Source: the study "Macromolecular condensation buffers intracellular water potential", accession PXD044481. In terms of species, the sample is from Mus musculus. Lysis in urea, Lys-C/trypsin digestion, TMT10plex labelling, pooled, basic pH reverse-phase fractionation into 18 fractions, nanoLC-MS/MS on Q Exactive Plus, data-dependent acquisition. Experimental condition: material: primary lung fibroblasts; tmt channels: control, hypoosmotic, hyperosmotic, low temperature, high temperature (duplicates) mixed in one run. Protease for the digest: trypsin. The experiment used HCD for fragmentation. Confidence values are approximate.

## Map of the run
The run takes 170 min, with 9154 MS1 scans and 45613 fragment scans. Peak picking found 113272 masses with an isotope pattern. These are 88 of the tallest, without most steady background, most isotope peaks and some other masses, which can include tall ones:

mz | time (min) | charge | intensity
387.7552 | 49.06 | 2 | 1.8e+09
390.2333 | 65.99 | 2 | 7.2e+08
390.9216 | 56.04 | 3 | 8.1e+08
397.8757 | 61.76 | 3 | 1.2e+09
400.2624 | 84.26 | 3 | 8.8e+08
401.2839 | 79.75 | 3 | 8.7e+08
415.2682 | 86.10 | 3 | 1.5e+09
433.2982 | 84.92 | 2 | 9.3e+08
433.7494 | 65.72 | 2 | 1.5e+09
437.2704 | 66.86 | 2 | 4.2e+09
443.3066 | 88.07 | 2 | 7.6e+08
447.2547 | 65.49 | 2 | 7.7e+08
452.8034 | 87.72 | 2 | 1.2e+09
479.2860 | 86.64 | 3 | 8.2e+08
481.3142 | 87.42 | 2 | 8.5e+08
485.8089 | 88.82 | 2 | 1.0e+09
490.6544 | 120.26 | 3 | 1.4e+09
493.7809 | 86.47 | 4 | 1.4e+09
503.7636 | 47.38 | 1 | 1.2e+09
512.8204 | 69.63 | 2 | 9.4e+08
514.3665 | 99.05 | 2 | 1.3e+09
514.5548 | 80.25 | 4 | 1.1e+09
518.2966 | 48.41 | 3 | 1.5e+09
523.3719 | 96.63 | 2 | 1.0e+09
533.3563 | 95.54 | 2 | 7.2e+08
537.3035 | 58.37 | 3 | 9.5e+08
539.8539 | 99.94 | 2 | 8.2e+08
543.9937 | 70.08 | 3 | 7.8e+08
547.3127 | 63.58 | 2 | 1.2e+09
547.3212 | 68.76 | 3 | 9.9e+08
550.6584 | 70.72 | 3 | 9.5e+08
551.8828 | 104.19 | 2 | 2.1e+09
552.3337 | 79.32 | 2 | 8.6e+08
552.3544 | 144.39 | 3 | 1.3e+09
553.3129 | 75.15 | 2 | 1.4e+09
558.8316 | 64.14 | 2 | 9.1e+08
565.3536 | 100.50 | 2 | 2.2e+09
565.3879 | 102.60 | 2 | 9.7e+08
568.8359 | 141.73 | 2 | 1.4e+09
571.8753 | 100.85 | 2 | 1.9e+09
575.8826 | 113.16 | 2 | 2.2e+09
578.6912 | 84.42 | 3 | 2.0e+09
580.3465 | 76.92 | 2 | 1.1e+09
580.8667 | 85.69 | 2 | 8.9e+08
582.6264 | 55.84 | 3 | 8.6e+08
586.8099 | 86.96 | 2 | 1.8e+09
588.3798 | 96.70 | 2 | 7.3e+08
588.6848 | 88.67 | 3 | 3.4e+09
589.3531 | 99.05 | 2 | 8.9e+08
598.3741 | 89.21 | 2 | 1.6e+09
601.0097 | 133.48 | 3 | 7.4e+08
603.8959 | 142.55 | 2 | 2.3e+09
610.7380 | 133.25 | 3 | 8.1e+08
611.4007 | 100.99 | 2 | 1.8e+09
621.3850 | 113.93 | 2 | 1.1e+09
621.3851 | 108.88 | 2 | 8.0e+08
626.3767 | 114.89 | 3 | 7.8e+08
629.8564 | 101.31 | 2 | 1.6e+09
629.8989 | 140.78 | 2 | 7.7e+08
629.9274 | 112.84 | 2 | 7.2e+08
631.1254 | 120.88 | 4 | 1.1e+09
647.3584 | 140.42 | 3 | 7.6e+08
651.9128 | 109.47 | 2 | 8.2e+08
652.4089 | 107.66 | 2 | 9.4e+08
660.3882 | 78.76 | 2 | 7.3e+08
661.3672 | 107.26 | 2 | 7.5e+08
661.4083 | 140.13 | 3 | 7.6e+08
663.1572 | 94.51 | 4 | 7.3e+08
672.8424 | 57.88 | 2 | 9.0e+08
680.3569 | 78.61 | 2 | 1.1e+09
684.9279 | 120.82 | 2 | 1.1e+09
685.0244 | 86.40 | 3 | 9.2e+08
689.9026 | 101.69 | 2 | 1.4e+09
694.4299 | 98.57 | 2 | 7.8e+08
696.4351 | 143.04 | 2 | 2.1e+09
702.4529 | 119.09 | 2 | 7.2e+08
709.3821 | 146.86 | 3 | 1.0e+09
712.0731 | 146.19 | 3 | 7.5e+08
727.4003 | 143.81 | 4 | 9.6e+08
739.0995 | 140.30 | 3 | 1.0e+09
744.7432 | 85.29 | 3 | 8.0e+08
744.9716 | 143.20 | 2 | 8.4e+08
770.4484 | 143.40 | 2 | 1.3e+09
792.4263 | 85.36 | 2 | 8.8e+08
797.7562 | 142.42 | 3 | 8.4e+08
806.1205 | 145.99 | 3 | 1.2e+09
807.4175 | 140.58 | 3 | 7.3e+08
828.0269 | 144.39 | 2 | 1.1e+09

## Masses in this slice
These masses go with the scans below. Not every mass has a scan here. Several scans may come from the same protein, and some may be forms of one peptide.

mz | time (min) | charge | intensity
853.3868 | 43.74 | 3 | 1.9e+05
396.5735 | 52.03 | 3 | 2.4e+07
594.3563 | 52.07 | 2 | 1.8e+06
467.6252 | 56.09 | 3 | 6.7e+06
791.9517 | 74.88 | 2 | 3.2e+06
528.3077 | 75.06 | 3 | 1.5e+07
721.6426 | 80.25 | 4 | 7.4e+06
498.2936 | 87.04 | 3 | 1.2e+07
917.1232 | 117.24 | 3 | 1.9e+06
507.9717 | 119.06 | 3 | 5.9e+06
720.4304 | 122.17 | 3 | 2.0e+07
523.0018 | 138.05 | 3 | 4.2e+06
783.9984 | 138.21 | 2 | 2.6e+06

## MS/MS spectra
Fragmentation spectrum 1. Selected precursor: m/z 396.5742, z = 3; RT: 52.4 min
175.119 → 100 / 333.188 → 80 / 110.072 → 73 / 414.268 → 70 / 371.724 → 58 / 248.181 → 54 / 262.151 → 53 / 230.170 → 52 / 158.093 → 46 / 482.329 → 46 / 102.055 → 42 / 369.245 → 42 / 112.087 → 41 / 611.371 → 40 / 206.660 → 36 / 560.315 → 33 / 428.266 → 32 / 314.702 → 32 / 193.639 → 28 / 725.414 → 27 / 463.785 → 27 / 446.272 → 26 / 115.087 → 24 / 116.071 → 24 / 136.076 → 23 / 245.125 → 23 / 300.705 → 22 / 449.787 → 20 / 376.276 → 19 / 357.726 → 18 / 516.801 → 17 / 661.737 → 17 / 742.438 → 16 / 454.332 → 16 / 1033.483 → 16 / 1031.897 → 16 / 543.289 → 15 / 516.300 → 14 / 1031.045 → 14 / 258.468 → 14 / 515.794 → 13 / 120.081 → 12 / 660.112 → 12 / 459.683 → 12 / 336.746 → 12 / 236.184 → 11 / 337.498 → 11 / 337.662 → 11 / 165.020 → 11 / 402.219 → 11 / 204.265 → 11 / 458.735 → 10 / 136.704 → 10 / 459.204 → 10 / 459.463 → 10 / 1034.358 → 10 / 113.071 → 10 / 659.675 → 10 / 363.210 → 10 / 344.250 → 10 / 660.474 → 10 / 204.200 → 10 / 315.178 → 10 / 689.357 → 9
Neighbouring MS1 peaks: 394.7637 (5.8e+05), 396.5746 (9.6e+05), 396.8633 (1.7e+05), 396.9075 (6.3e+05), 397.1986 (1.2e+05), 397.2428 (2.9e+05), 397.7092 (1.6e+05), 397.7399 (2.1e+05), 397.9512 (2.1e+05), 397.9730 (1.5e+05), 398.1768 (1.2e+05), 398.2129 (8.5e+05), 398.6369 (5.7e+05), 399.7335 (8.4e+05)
Annotation: 175.119 y1 +R, 262.151 y2 +S, 333.188 y3 +A, 446.272 y4 +L, 560.315 y5 +N, 689.357 y6 +E, 193.639 b1^2 +[+229.1629]-R, 314.702 b3^2 +LE, 742.438 b4 +N, 371.724 b4^2, 428.266 b5^2 +L, 463.785 b6^2 +A, 158.093 y1-NH3, 245.125 y2-NH3, 315.178 y3-H2O, 543.289 y5-NH3, 482.329 b2-NH3, 611.371 b3-NH3, 725.414 b4-NH3, 363.210 b4-NH3^2, 102.055 imm. E, 112.087 imm. R-NH3, 230.170 intact tag
Proposed peptides: {"[+229.1629]-RLENLASR": 0.99}
Source protein: Unconventional myosin-XVIIIa (Myo18a, Q9JMH9)

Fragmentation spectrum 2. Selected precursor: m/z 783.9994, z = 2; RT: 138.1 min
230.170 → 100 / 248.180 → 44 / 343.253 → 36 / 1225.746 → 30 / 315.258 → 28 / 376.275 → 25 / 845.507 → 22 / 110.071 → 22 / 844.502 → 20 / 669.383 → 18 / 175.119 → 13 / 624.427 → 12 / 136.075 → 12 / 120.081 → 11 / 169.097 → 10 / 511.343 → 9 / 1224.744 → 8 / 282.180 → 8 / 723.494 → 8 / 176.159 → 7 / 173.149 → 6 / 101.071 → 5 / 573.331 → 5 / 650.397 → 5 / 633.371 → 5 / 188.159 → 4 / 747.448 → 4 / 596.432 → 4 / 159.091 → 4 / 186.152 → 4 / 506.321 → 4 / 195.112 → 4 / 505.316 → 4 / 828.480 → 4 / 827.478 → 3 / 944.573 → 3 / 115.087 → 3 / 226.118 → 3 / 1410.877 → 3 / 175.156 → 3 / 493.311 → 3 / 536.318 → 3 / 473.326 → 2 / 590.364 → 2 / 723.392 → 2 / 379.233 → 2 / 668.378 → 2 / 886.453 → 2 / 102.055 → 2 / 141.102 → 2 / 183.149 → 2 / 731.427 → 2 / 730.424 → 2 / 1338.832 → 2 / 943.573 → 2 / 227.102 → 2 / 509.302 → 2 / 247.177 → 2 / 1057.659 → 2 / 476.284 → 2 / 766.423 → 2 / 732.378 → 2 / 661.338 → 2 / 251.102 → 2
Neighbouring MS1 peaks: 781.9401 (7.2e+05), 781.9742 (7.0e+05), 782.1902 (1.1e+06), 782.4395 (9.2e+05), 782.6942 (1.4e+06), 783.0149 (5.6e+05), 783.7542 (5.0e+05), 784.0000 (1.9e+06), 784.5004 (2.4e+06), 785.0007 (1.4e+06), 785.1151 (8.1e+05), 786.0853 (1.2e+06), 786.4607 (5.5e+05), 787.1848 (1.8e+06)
Annotation: 175.119 y1 +R, 650.397 y6, 747.448 y7 +P, 844.502 y8 +P, 943.573 y9 +V, 1224.744 y12 +PAL, 343.253 b1 +[+229.1629]-L, 511.343 b3 +PA, 624.427 b4 +L, 723.494 b5 +V, 536.318 y5-NH3, 633.371 y6-NH3, 730.424 y7-NH3, 827.478 y8-NH3, 315.258 a1, 596.432 a4, 282.180 int PAL, 379.233 int PPAL, 476.284 int PPPAL, 230.170 intact tag, 828.480 y8-NH3 isotope
Proposed peptides: {"[+229.1629]-LPALVPPPPPALR": 0.99}
Source protein: Unconventional myosin-XVIIIa (Myo18a, Q9JMH9)

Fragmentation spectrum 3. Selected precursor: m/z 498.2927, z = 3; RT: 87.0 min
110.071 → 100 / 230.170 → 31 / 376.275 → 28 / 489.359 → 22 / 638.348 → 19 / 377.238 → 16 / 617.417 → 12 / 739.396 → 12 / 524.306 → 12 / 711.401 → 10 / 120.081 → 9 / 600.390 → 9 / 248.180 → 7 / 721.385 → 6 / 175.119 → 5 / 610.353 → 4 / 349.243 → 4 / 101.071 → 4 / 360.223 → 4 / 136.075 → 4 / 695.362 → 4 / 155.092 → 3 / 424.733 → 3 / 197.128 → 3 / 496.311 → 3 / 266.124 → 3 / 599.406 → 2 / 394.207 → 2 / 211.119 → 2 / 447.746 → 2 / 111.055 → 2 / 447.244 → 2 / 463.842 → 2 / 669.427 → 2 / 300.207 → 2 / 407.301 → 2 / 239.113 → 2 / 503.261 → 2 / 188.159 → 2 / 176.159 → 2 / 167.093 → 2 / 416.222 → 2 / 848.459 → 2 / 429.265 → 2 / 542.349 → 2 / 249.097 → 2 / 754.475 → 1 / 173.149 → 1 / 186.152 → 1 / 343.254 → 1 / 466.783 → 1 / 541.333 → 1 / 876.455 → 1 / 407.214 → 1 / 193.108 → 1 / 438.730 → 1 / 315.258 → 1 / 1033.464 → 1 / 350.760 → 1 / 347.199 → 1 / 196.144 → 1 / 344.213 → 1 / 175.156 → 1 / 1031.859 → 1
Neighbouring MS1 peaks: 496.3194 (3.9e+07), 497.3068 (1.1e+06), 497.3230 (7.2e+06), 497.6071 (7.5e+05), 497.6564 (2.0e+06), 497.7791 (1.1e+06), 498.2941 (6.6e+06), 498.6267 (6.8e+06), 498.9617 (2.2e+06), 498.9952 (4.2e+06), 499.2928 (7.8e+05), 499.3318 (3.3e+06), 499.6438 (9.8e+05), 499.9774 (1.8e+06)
Annotation: 376.275 y1 +K[+229.1629], 489.359 y2 +L, 617.417 y3 +Q, 754.475 y4 +H, 377.238 b1 +[+229.1629]-F, 524.306 b2 +F, 638.348 b3 +N, 739.396 b4 +T, 876.455 b5 +H, 438.730 b5^2, 599.406 y3-H2O, 600.390 y3-NH3, 721.385 b4-H2O, 349.243 a1, 496.311 a2, 610.353 a3, 711.401 a4, 848.459 a5, 211.119 int TH-CO, 239.113 int TH, 266.124 int HQ, 101.071 imm. Q, 110.071 imm. H, 120.081 imm. F, 230.170 intact tag
Proposed peptides: {"[+229.1629]-FFNTHQLK[+229.1629]": 0.99}
Source protein: E3 ubiquitin-protein ligase TRIP12 (Trip12, G5E870)

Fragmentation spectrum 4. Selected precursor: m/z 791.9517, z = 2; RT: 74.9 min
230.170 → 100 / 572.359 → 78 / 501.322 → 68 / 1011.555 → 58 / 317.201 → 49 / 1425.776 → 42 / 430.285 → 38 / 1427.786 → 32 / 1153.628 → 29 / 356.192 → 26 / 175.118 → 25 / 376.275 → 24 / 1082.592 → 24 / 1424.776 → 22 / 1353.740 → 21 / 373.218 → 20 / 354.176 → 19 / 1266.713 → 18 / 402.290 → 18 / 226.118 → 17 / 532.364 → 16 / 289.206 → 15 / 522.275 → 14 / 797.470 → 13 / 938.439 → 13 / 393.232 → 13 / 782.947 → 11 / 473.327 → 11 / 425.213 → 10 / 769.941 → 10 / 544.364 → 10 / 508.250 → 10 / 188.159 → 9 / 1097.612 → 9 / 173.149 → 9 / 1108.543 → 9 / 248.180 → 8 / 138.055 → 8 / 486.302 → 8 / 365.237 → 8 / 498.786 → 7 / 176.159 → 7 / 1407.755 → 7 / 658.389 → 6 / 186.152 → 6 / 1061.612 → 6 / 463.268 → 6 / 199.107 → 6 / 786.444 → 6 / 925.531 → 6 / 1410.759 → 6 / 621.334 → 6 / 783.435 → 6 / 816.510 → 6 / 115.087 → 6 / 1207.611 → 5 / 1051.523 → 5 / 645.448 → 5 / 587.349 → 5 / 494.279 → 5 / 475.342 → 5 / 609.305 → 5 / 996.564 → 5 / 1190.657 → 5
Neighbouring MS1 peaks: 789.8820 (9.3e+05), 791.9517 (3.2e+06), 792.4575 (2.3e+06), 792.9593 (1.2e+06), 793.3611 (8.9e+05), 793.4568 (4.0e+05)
Annotation: 175.118 y1 +R, 373.218 y3 +PT, 486.302 y4 +L, 587.349 y5 +T, 658.389 y6 +A, 786.444 y7 +Q, 1011.555 y9 +PQ, 1082.592 y10 +A, 1153.628 y11 +A, 1266.713 y12 +L, 317.201 b1 +[+229.1629]-S, 430.285 b2 +L, 501.322 b3 +A, 572.359 b4 +A, 797.470 b6 +PQ, 925.531 b7 +Q, 996.564 b8 +A, 1097.612 b9 +T, 356.192 y3-NH3, 289.206 a1, 402.290 a2, 473.327 a3, 544.364 a4, 782.947 p-H2O^2, 199.107 int PT, 226.118 int PQ, 354.176 int PQQ, 425.213 int APQQ, 230.170 intact tag
Proposed peptides: {"[+229.1629]-SLAAPQQATLPTR": 0.90}
Source protein: Myosin light chain kinase, smooth muscle (Mylk, Q6PDN3)
Probable second peptide in the scan: [+229.1629]-YESGTGNLGVK[+229.1629] [z=2] - 376.275 y1, 475.342 y2, 522.275 b2, 532.364 y3, 609.305 b3, 645.448 y4, 816.510 y6, 938.439 b7, 1051.523 b8, 1061.612 y9, 1108.543 b9, 1190.657 y10, 1207.611 b10

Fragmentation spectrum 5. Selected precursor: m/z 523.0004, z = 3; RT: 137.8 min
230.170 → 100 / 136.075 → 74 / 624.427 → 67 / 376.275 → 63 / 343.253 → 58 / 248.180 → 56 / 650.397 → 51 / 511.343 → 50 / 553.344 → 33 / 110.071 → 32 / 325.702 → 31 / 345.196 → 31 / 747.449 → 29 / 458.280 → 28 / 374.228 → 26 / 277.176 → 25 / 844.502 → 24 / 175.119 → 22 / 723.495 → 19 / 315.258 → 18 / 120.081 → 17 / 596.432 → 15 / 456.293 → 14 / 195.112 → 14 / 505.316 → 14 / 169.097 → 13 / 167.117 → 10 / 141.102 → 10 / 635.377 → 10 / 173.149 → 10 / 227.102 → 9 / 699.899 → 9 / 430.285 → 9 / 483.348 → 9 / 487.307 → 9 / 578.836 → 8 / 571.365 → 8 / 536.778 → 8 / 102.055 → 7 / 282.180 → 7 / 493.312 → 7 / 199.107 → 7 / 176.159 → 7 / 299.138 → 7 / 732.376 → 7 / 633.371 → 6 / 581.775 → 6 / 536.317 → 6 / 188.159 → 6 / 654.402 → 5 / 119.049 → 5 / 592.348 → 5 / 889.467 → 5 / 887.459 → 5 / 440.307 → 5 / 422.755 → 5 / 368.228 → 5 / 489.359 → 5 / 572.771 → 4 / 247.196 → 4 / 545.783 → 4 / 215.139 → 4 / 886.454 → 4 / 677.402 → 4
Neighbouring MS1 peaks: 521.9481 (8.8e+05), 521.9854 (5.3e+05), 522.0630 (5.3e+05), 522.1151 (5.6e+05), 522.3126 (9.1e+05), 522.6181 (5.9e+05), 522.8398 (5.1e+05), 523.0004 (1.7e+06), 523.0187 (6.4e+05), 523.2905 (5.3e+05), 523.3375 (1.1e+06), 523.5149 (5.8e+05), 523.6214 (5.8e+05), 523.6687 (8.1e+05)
The same neutral mass as scan 2, at another charge and at about the same time. Recurring here: scan 2's b1, b3, b4, b5, y1, y6, y7 and y8.
Annotation: 175.119 y1 +R, 456.293 y4 +PAL, 553.344 y5 +P, 277.176 y5^2, 650.397 y6 +P, 325.702 y6^2, 747.449 y7 +P, 374.228 y7^2, 844.502 y8 +P, 422.755 y8^2, 343.253 b1 +[+229.1629]-L, 440.307 b2 +P, 511.343 b3 +A, 624.427 b4 +L, 723.495 b5 +V, 536.317 y5-NH3, 633.371 y6-NH3, 315.258 a1, 483.348 a3, 596.432 a4, 141.102 int PA-CO, 167.117 int PP-CO, 169.097 int PA, 195.112 int PP, 282.180 int PAL, 230.170 intact tag
Proposed peptides: {"[+229.1629]-LPALVPPPPPALR": 0.99}
Source protein: Unconventional myosin-XVIIIa (Myo18a, Q9JMH9)

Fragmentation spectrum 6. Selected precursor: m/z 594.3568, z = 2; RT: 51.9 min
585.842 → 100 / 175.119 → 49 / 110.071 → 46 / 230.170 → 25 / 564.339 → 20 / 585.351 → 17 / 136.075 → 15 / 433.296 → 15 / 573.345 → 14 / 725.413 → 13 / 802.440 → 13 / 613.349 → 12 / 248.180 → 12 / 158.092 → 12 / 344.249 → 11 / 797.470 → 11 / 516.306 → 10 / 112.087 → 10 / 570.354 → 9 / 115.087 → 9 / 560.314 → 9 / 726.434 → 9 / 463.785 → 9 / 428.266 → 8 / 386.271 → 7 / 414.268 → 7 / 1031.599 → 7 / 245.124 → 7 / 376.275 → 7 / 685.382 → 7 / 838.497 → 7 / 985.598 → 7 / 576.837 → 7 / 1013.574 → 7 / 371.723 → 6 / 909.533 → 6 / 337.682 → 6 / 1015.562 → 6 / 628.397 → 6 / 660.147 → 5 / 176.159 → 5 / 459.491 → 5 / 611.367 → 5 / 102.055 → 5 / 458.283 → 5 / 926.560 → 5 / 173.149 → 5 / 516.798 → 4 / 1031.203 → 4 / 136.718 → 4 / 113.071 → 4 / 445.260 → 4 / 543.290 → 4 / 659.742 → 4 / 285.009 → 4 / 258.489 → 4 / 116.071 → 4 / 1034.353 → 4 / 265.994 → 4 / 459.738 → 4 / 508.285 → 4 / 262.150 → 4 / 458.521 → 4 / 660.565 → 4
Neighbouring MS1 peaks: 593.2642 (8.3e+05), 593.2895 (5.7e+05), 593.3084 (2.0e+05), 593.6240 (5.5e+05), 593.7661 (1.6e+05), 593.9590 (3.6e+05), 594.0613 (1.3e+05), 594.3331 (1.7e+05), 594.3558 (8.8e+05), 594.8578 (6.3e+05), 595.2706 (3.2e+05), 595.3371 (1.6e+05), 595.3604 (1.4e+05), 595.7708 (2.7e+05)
The same neutral mass as scan 1, in a different charge state and at about the same time. Shared peaks include scan 1's b4^2, b5^2, b6^2, y1, y2 and y5.
Annotation: 175.119 y1 +R, 262.150 y2 +S, 560.314 y5 +NLA, 802.440 y7 +LE, 386.271 b1 +[+229.1629]-R, 628.397 b3 +LE, 371.723 b4^2 +N, 428.266 b5^2 +L, 926.560 b6 +A, 463.785 b6^2, 158.092 y1-NH3, 245.124 y2-NH3, 543.290 y5-NH3, 611.367 b3-NH3, 725.413 b4-NH3, 838.497 b5-NH3, 909.533 b6-NH3, 585.351 p-H2O^2, 585.842 p-NH3^2, 102.055 imm. E, 112.087 imm. R-NH3, 230.170 intact tag
Proposed peptides: {"[+229.1629]-RLENLASR": 0.99}
Source protein: Unconventional myosin-XVIIIa (Myo18a, Q9JMH9)

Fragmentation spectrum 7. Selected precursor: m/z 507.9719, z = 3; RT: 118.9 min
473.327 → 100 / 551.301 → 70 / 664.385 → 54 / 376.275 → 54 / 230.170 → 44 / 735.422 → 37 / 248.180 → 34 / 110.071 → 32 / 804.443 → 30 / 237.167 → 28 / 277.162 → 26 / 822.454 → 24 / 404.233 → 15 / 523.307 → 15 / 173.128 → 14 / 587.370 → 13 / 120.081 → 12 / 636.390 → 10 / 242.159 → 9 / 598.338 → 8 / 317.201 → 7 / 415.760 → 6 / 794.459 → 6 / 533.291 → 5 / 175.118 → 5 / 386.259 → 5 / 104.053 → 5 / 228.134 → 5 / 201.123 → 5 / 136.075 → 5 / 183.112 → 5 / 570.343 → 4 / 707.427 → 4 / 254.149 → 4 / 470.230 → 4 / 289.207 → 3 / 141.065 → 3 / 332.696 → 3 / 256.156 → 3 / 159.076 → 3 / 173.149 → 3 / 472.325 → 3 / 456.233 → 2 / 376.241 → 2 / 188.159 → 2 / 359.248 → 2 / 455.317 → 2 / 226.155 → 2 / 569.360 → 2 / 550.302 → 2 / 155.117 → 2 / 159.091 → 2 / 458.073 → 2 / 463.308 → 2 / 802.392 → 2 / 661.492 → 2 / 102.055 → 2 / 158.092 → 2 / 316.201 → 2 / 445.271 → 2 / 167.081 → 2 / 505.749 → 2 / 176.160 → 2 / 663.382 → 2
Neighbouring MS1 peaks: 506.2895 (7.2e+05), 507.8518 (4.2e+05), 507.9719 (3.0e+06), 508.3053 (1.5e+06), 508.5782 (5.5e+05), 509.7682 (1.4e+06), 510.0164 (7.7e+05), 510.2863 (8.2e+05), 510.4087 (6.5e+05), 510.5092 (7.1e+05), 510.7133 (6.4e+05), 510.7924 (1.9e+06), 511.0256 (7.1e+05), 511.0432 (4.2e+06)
Annotation: 376.275 y1 +K[+229.1629], 473.327 y2 +P, 237.167 y2^2, 587.370 y3 +N, 317.201 b1 +[+229.1629]-S, 404.233 b2 +S, 551.301 b3 +F, 664.385 b4 +L, 735.422 b5 +A, 822.454 b6 +S, 359.248 y1-NH3, 455.317 y2-H2O, 569.360 y3-H2O, 570.343 y3-NH3, 533.291 b3-H2O, 804.443 b6-H2O, 289.207 a1, 376.241 a2, 523.307 a3, 636.390 a4, 707.427 a5, 794.459 a6, 141.065 int AS-H2O, 159.076 int AS, 173.128 int SL-CO, 183.112 int SL-H2O, 201.123 int SL, 228.134 int LN, 120.081 imm. F, 230.170 intact tag
Proposed peptides: {"[+229.1629]-SSFLASLNPK[+229.1629]": 0.99}
Source protein: E3 ubiquitin-protein ligase TRIP12 (Trip12, G5E870)

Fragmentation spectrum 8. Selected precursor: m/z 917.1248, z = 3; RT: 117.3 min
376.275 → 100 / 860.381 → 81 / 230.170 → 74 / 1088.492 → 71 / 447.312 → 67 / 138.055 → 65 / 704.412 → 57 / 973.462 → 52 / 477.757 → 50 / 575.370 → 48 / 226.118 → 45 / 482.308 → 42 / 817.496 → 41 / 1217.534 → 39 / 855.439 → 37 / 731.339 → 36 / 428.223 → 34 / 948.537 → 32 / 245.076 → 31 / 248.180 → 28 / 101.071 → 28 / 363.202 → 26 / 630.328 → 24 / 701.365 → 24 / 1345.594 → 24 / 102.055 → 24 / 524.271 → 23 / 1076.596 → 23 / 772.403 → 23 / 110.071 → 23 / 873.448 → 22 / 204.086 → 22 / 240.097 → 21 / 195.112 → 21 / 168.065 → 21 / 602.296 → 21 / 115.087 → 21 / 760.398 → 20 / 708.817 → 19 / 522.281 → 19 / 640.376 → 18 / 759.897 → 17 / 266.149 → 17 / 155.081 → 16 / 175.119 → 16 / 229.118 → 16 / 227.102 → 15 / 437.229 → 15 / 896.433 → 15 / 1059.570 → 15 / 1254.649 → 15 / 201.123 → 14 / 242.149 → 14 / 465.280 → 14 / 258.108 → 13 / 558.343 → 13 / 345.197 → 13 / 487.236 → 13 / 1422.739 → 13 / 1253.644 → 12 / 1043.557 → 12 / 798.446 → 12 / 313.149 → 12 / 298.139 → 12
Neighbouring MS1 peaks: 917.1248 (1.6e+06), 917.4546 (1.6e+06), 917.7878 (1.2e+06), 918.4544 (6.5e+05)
Annotation: 376.275 y1 +K[+229.1629], 447.312 y2 +A, 575.370 y3 +Q, 704.412 y4 +E, 817.496 y5 +L, 948.537 y6 +M, 1076.596 y7 +Q, 345.197 b1 +[+229.1629]-D, 602.296 b3 +QE, 731.339 b4 +E, 860.381 b5 +E, 973.462 b6 +L, 1088.492 b7 +D, 1217.534 b8 +E, 1345.594 b9 +Q, 558.343 y3-NH3, 1059.570 y7-NH3, 201.123 int SI, 229.118 int LD, 240.097 int QE-H2O, 242.149 int IQ, 245.076 int DE, 258.108 int QE, 101.071 imm. Q, 102.055 imm. E, 230.170 intact tag
Proposed peptides: {"[+229.1629]-DQEEELDEQAGSIQMLEQAK[+229.1629]": 0.99}
Source protein: Unconventional myosin-XVIIIa (Myo18a, Q9JMH9)

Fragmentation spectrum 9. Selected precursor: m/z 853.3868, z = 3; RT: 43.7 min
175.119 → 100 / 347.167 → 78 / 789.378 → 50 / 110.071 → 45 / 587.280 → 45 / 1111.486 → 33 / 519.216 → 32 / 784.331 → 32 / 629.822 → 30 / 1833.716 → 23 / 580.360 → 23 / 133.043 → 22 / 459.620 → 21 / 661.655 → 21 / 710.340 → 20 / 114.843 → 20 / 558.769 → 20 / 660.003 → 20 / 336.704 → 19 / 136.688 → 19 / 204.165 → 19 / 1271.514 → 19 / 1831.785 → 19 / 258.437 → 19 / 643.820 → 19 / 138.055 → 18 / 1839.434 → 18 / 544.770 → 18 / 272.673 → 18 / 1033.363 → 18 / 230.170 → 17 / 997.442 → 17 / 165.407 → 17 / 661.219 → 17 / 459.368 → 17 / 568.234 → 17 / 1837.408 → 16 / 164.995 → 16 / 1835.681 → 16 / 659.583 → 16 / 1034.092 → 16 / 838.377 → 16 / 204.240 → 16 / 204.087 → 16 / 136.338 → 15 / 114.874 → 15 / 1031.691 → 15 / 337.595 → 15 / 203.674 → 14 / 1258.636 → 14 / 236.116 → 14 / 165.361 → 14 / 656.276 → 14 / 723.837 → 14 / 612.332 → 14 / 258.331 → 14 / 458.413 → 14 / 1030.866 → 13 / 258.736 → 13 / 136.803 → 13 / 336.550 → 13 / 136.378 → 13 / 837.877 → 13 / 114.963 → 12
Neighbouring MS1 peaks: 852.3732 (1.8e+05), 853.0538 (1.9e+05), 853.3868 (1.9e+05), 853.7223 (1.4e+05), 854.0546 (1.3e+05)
Annotation: 175.119 y1 +R, 347.167 y3 +GD, 519.216 y5 +GD, 656.276 y6 +H, 784.331 y8 +GA, 997.442 y11 +GGV, 1111.486 y13 +GG, 1271.514 y14 +C[+57.0215], 558.769 b8^2, 587.280 b9^2 +G, 643.820 b10^2 +L, 723.837 b11^2 +C[+57.0215], 837.877 b15^2, 110.071 imm. H, 133.043 imm. C(cam), 230.170 intact tag, 838.377 b15^2 isotope
Proposed peptides: {"[+229.1629]-GREPASC[+57.0215]EGLC[+57.0215]GGGGVGAHGDGDR with an M+1 precursor": 0.90}
Source protein: Myosin light chain kinase, smooth muscle (Mylk, Q6PDN3)

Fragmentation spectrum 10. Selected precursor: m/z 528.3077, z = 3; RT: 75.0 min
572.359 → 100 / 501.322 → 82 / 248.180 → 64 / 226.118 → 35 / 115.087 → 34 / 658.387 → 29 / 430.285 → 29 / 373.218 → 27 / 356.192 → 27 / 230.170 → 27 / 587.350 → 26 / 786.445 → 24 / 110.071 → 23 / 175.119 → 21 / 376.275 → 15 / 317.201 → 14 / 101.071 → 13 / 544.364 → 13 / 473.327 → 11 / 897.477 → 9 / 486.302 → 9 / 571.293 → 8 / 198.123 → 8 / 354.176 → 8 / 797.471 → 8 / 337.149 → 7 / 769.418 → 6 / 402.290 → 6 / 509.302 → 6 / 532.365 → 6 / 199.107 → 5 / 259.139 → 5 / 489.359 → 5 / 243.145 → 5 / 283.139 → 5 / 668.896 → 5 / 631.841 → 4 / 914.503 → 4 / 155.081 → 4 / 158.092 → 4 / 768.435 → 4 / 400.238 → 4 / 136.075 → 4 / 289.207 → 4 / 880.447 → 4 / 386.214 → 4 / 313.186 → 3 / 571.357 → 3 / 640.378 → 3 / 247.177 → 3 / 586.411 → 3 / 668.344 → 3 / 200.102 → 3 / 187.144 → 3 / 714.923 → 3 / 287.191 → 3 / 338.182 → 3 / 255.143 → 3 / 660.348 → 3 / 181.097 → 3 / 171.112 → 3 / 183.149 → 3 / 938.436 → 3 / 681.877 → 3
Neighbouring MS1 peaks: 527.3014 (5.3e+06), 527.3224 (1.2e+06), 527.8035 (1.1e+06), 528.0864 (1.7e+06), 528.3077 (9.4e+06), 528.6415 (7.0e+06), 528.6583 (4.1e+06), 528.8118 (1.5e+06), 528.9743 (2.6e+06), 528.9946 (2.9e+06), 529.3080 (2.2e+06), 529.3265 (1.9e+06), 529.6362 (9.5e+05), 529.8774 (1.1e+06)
The same neutral mass as scan 4, in a different charge state and at about the same time. The peaks in common include that scan's b4, b6, y1, y3, y4, y5, y6 and y7.
Annotation: 175.119 y1 +R, 373.218 y3 +PT, 486.302 y4 +L, 587.350 y5 +T, 658.387 y6 +A, 786.445 y7 +Q, 914.503 y8 +Q, 317.201 b1 +[+229.1629]-S, 430.285 b2 +L, 501.322 b3 +A, 572.359 b4 +A, 797.471 b6 +PQ, 158.092 y1-NH3, 259.139 y2-NH3, 356.192 y3-NH3, 640.378 y6-H2O, 768.435 y7-H2O, 769.418 y7-NH3, 897.477 y8-NH3, 289.207 a1, 402.290 a2, 473.327 a3, 544.364 a4, 171.112 int PT-CO, 181.097 int PT-H2O, 198.123 int PQ-CO, 199.107 int PT, 200.102 int QA, 226.118 int PQ, 354.176 int PQQ, 101.071 imm. Q, 230.170 intact tag
Proposed peptides: {"[+229.1629]-SLAAPQQATLPTR": 0.99}
Source protein: Myosin light chain kinase, smooth muscle (Mylk, Q6PDN3)

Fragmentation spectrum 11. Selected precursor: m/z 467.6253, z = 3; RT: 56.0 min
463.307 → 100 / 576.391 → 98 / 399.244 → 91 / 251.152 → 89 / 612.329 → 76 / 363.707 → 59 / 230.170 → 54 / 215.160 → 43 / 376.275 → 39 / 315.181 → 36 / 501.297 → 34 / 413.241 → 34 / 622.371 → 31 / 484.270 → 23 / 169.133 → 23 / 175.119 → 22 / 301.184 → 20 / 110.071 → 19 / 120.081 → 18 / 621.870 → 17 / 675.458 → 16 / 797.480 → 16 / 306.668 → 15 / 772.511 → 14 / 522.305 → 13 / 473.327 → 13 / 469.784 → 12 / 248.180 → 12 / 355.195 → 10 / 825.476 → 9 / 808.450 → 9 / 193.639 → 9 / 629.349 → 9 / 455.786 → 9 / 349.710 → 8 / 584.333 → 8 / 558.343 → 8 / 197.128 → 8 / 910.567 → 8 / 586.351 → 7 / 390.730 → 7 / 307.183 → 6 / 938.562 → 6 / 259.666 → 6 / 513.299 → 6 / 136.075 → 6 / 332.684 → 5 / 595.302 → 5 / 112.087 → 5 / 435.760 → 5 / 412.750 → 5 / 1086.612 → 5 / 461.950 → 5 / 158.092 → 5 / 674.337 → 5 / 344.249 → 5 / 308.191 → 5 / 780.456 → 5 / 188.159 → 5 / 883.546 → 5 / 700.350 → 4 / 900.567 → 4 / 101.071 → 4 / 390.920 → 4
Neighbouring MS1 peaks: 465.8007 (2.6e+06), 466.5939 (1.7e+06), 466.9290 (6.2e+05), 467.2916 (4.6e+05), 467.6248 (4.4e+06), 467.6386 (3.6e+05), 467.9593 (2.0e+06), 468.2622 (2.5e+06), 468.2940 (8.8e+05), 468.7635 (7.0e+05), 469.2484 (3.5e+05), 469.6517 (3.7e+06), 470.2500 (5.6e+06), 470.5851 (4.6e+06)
Annotation: 376.275 y1 +K[+229.1629], 463.307 y2 +S, 576.391 y3 +L, 675.458 y4 +V, 772.511 y5 +P, 900.567 y6 +Q, 193.639 b1^2 +[+229.1629]-R, 501.297 b2 +D, 251.152 b2^2, 315.181 b3^2 +Q, 363.707 b4^2 +P, 825.476 b5 +V, 413.241 b5^2, 938.562 b6 +L, 469.784 b6^2, 513.299 b7^2 +S, 883.546 y6-NH3, 484.270 b2-NH3, 612.329 b3-NH3, 306.668 b3-NH3^2, 355.195 b4-NH3^2, 808.450 b5-NH3, 797.480 a5, 910.567 a6, 461.950 p-NH3^3, 169.133 int PV-CO, 197.128 int PV, 101.071 imm. Q, 112.087 imm. R-NH3, 230.170 intact tag
Proposed peptides: {"[+229.1629]-RDQPVLSK[+229.1629]": 0.99}
Source protein: Myosin light chain kinase, smooth muscle (Mylk, Q6PDN3)

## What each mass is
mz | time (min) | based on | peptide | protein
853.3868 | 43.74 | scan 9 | [+229.1629]-GREPASC[+57.0215]EGLC[+57.0215]GGGGVGAHGDGDR with an M+1 precursor | Mylk
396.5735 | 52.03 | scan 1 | [+229.1629]-RLENLASR | Myo18a
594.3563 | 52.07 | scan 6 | [+229.1629]-RLENLASR | Myo18a
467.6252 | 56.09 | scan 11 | [+229.1629]-RDQPVLSK[+229.1629] | Mylk
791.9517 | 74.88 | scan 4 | [+229.1629]-SLAAPQQATLPTR | Mylk
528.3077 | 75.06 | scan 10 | [+229.1629]-SLAAPQQATLPTR | Mylk
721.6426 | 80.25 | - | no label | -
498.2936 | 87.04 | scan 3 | [+229.1629]-FFNTHQLK[+229.1629] | Trip12
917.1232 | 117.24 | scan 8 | [+229.1629]-DQEEELDEQAGSIQMLEQAK[+229.1629] | Myo18a
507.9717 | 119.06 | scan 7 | [+229.1629]-SSFLASLNPK[+229.1629] | Trip12
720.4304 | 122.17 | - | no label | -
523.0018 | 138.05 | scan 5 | [+229.1629]-LPALVPPPPPALR | Myo18a
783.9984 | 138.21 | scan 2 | [+229.1629]-LPALVPPPPPALR | Myo18a

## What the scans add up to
- Scans 1, 2, 5, 6 and 8: 3 peptides of Unconventional myosin-XVIIIa (Myo18a, Q9JMH9). These scans cover residues 207-219, 1549-1568 and 1836-1843 of its 2050 residues.
- Scans 3 and 7: 2 peptides of E3 ubiquitin-protein ligase TRIP12 (Trip12, G5E870). These scans cover residues 1072-1081 and 1293-1300 of its 2025 residues.
- Scans 4, 9, 10 and 11: 3 peptides of Myosin light chain kinase, smooth muscle (Mylk, Q6PDN3). These scans cover residues 131-138, 362-374 and 810-833 of its 1941 residues.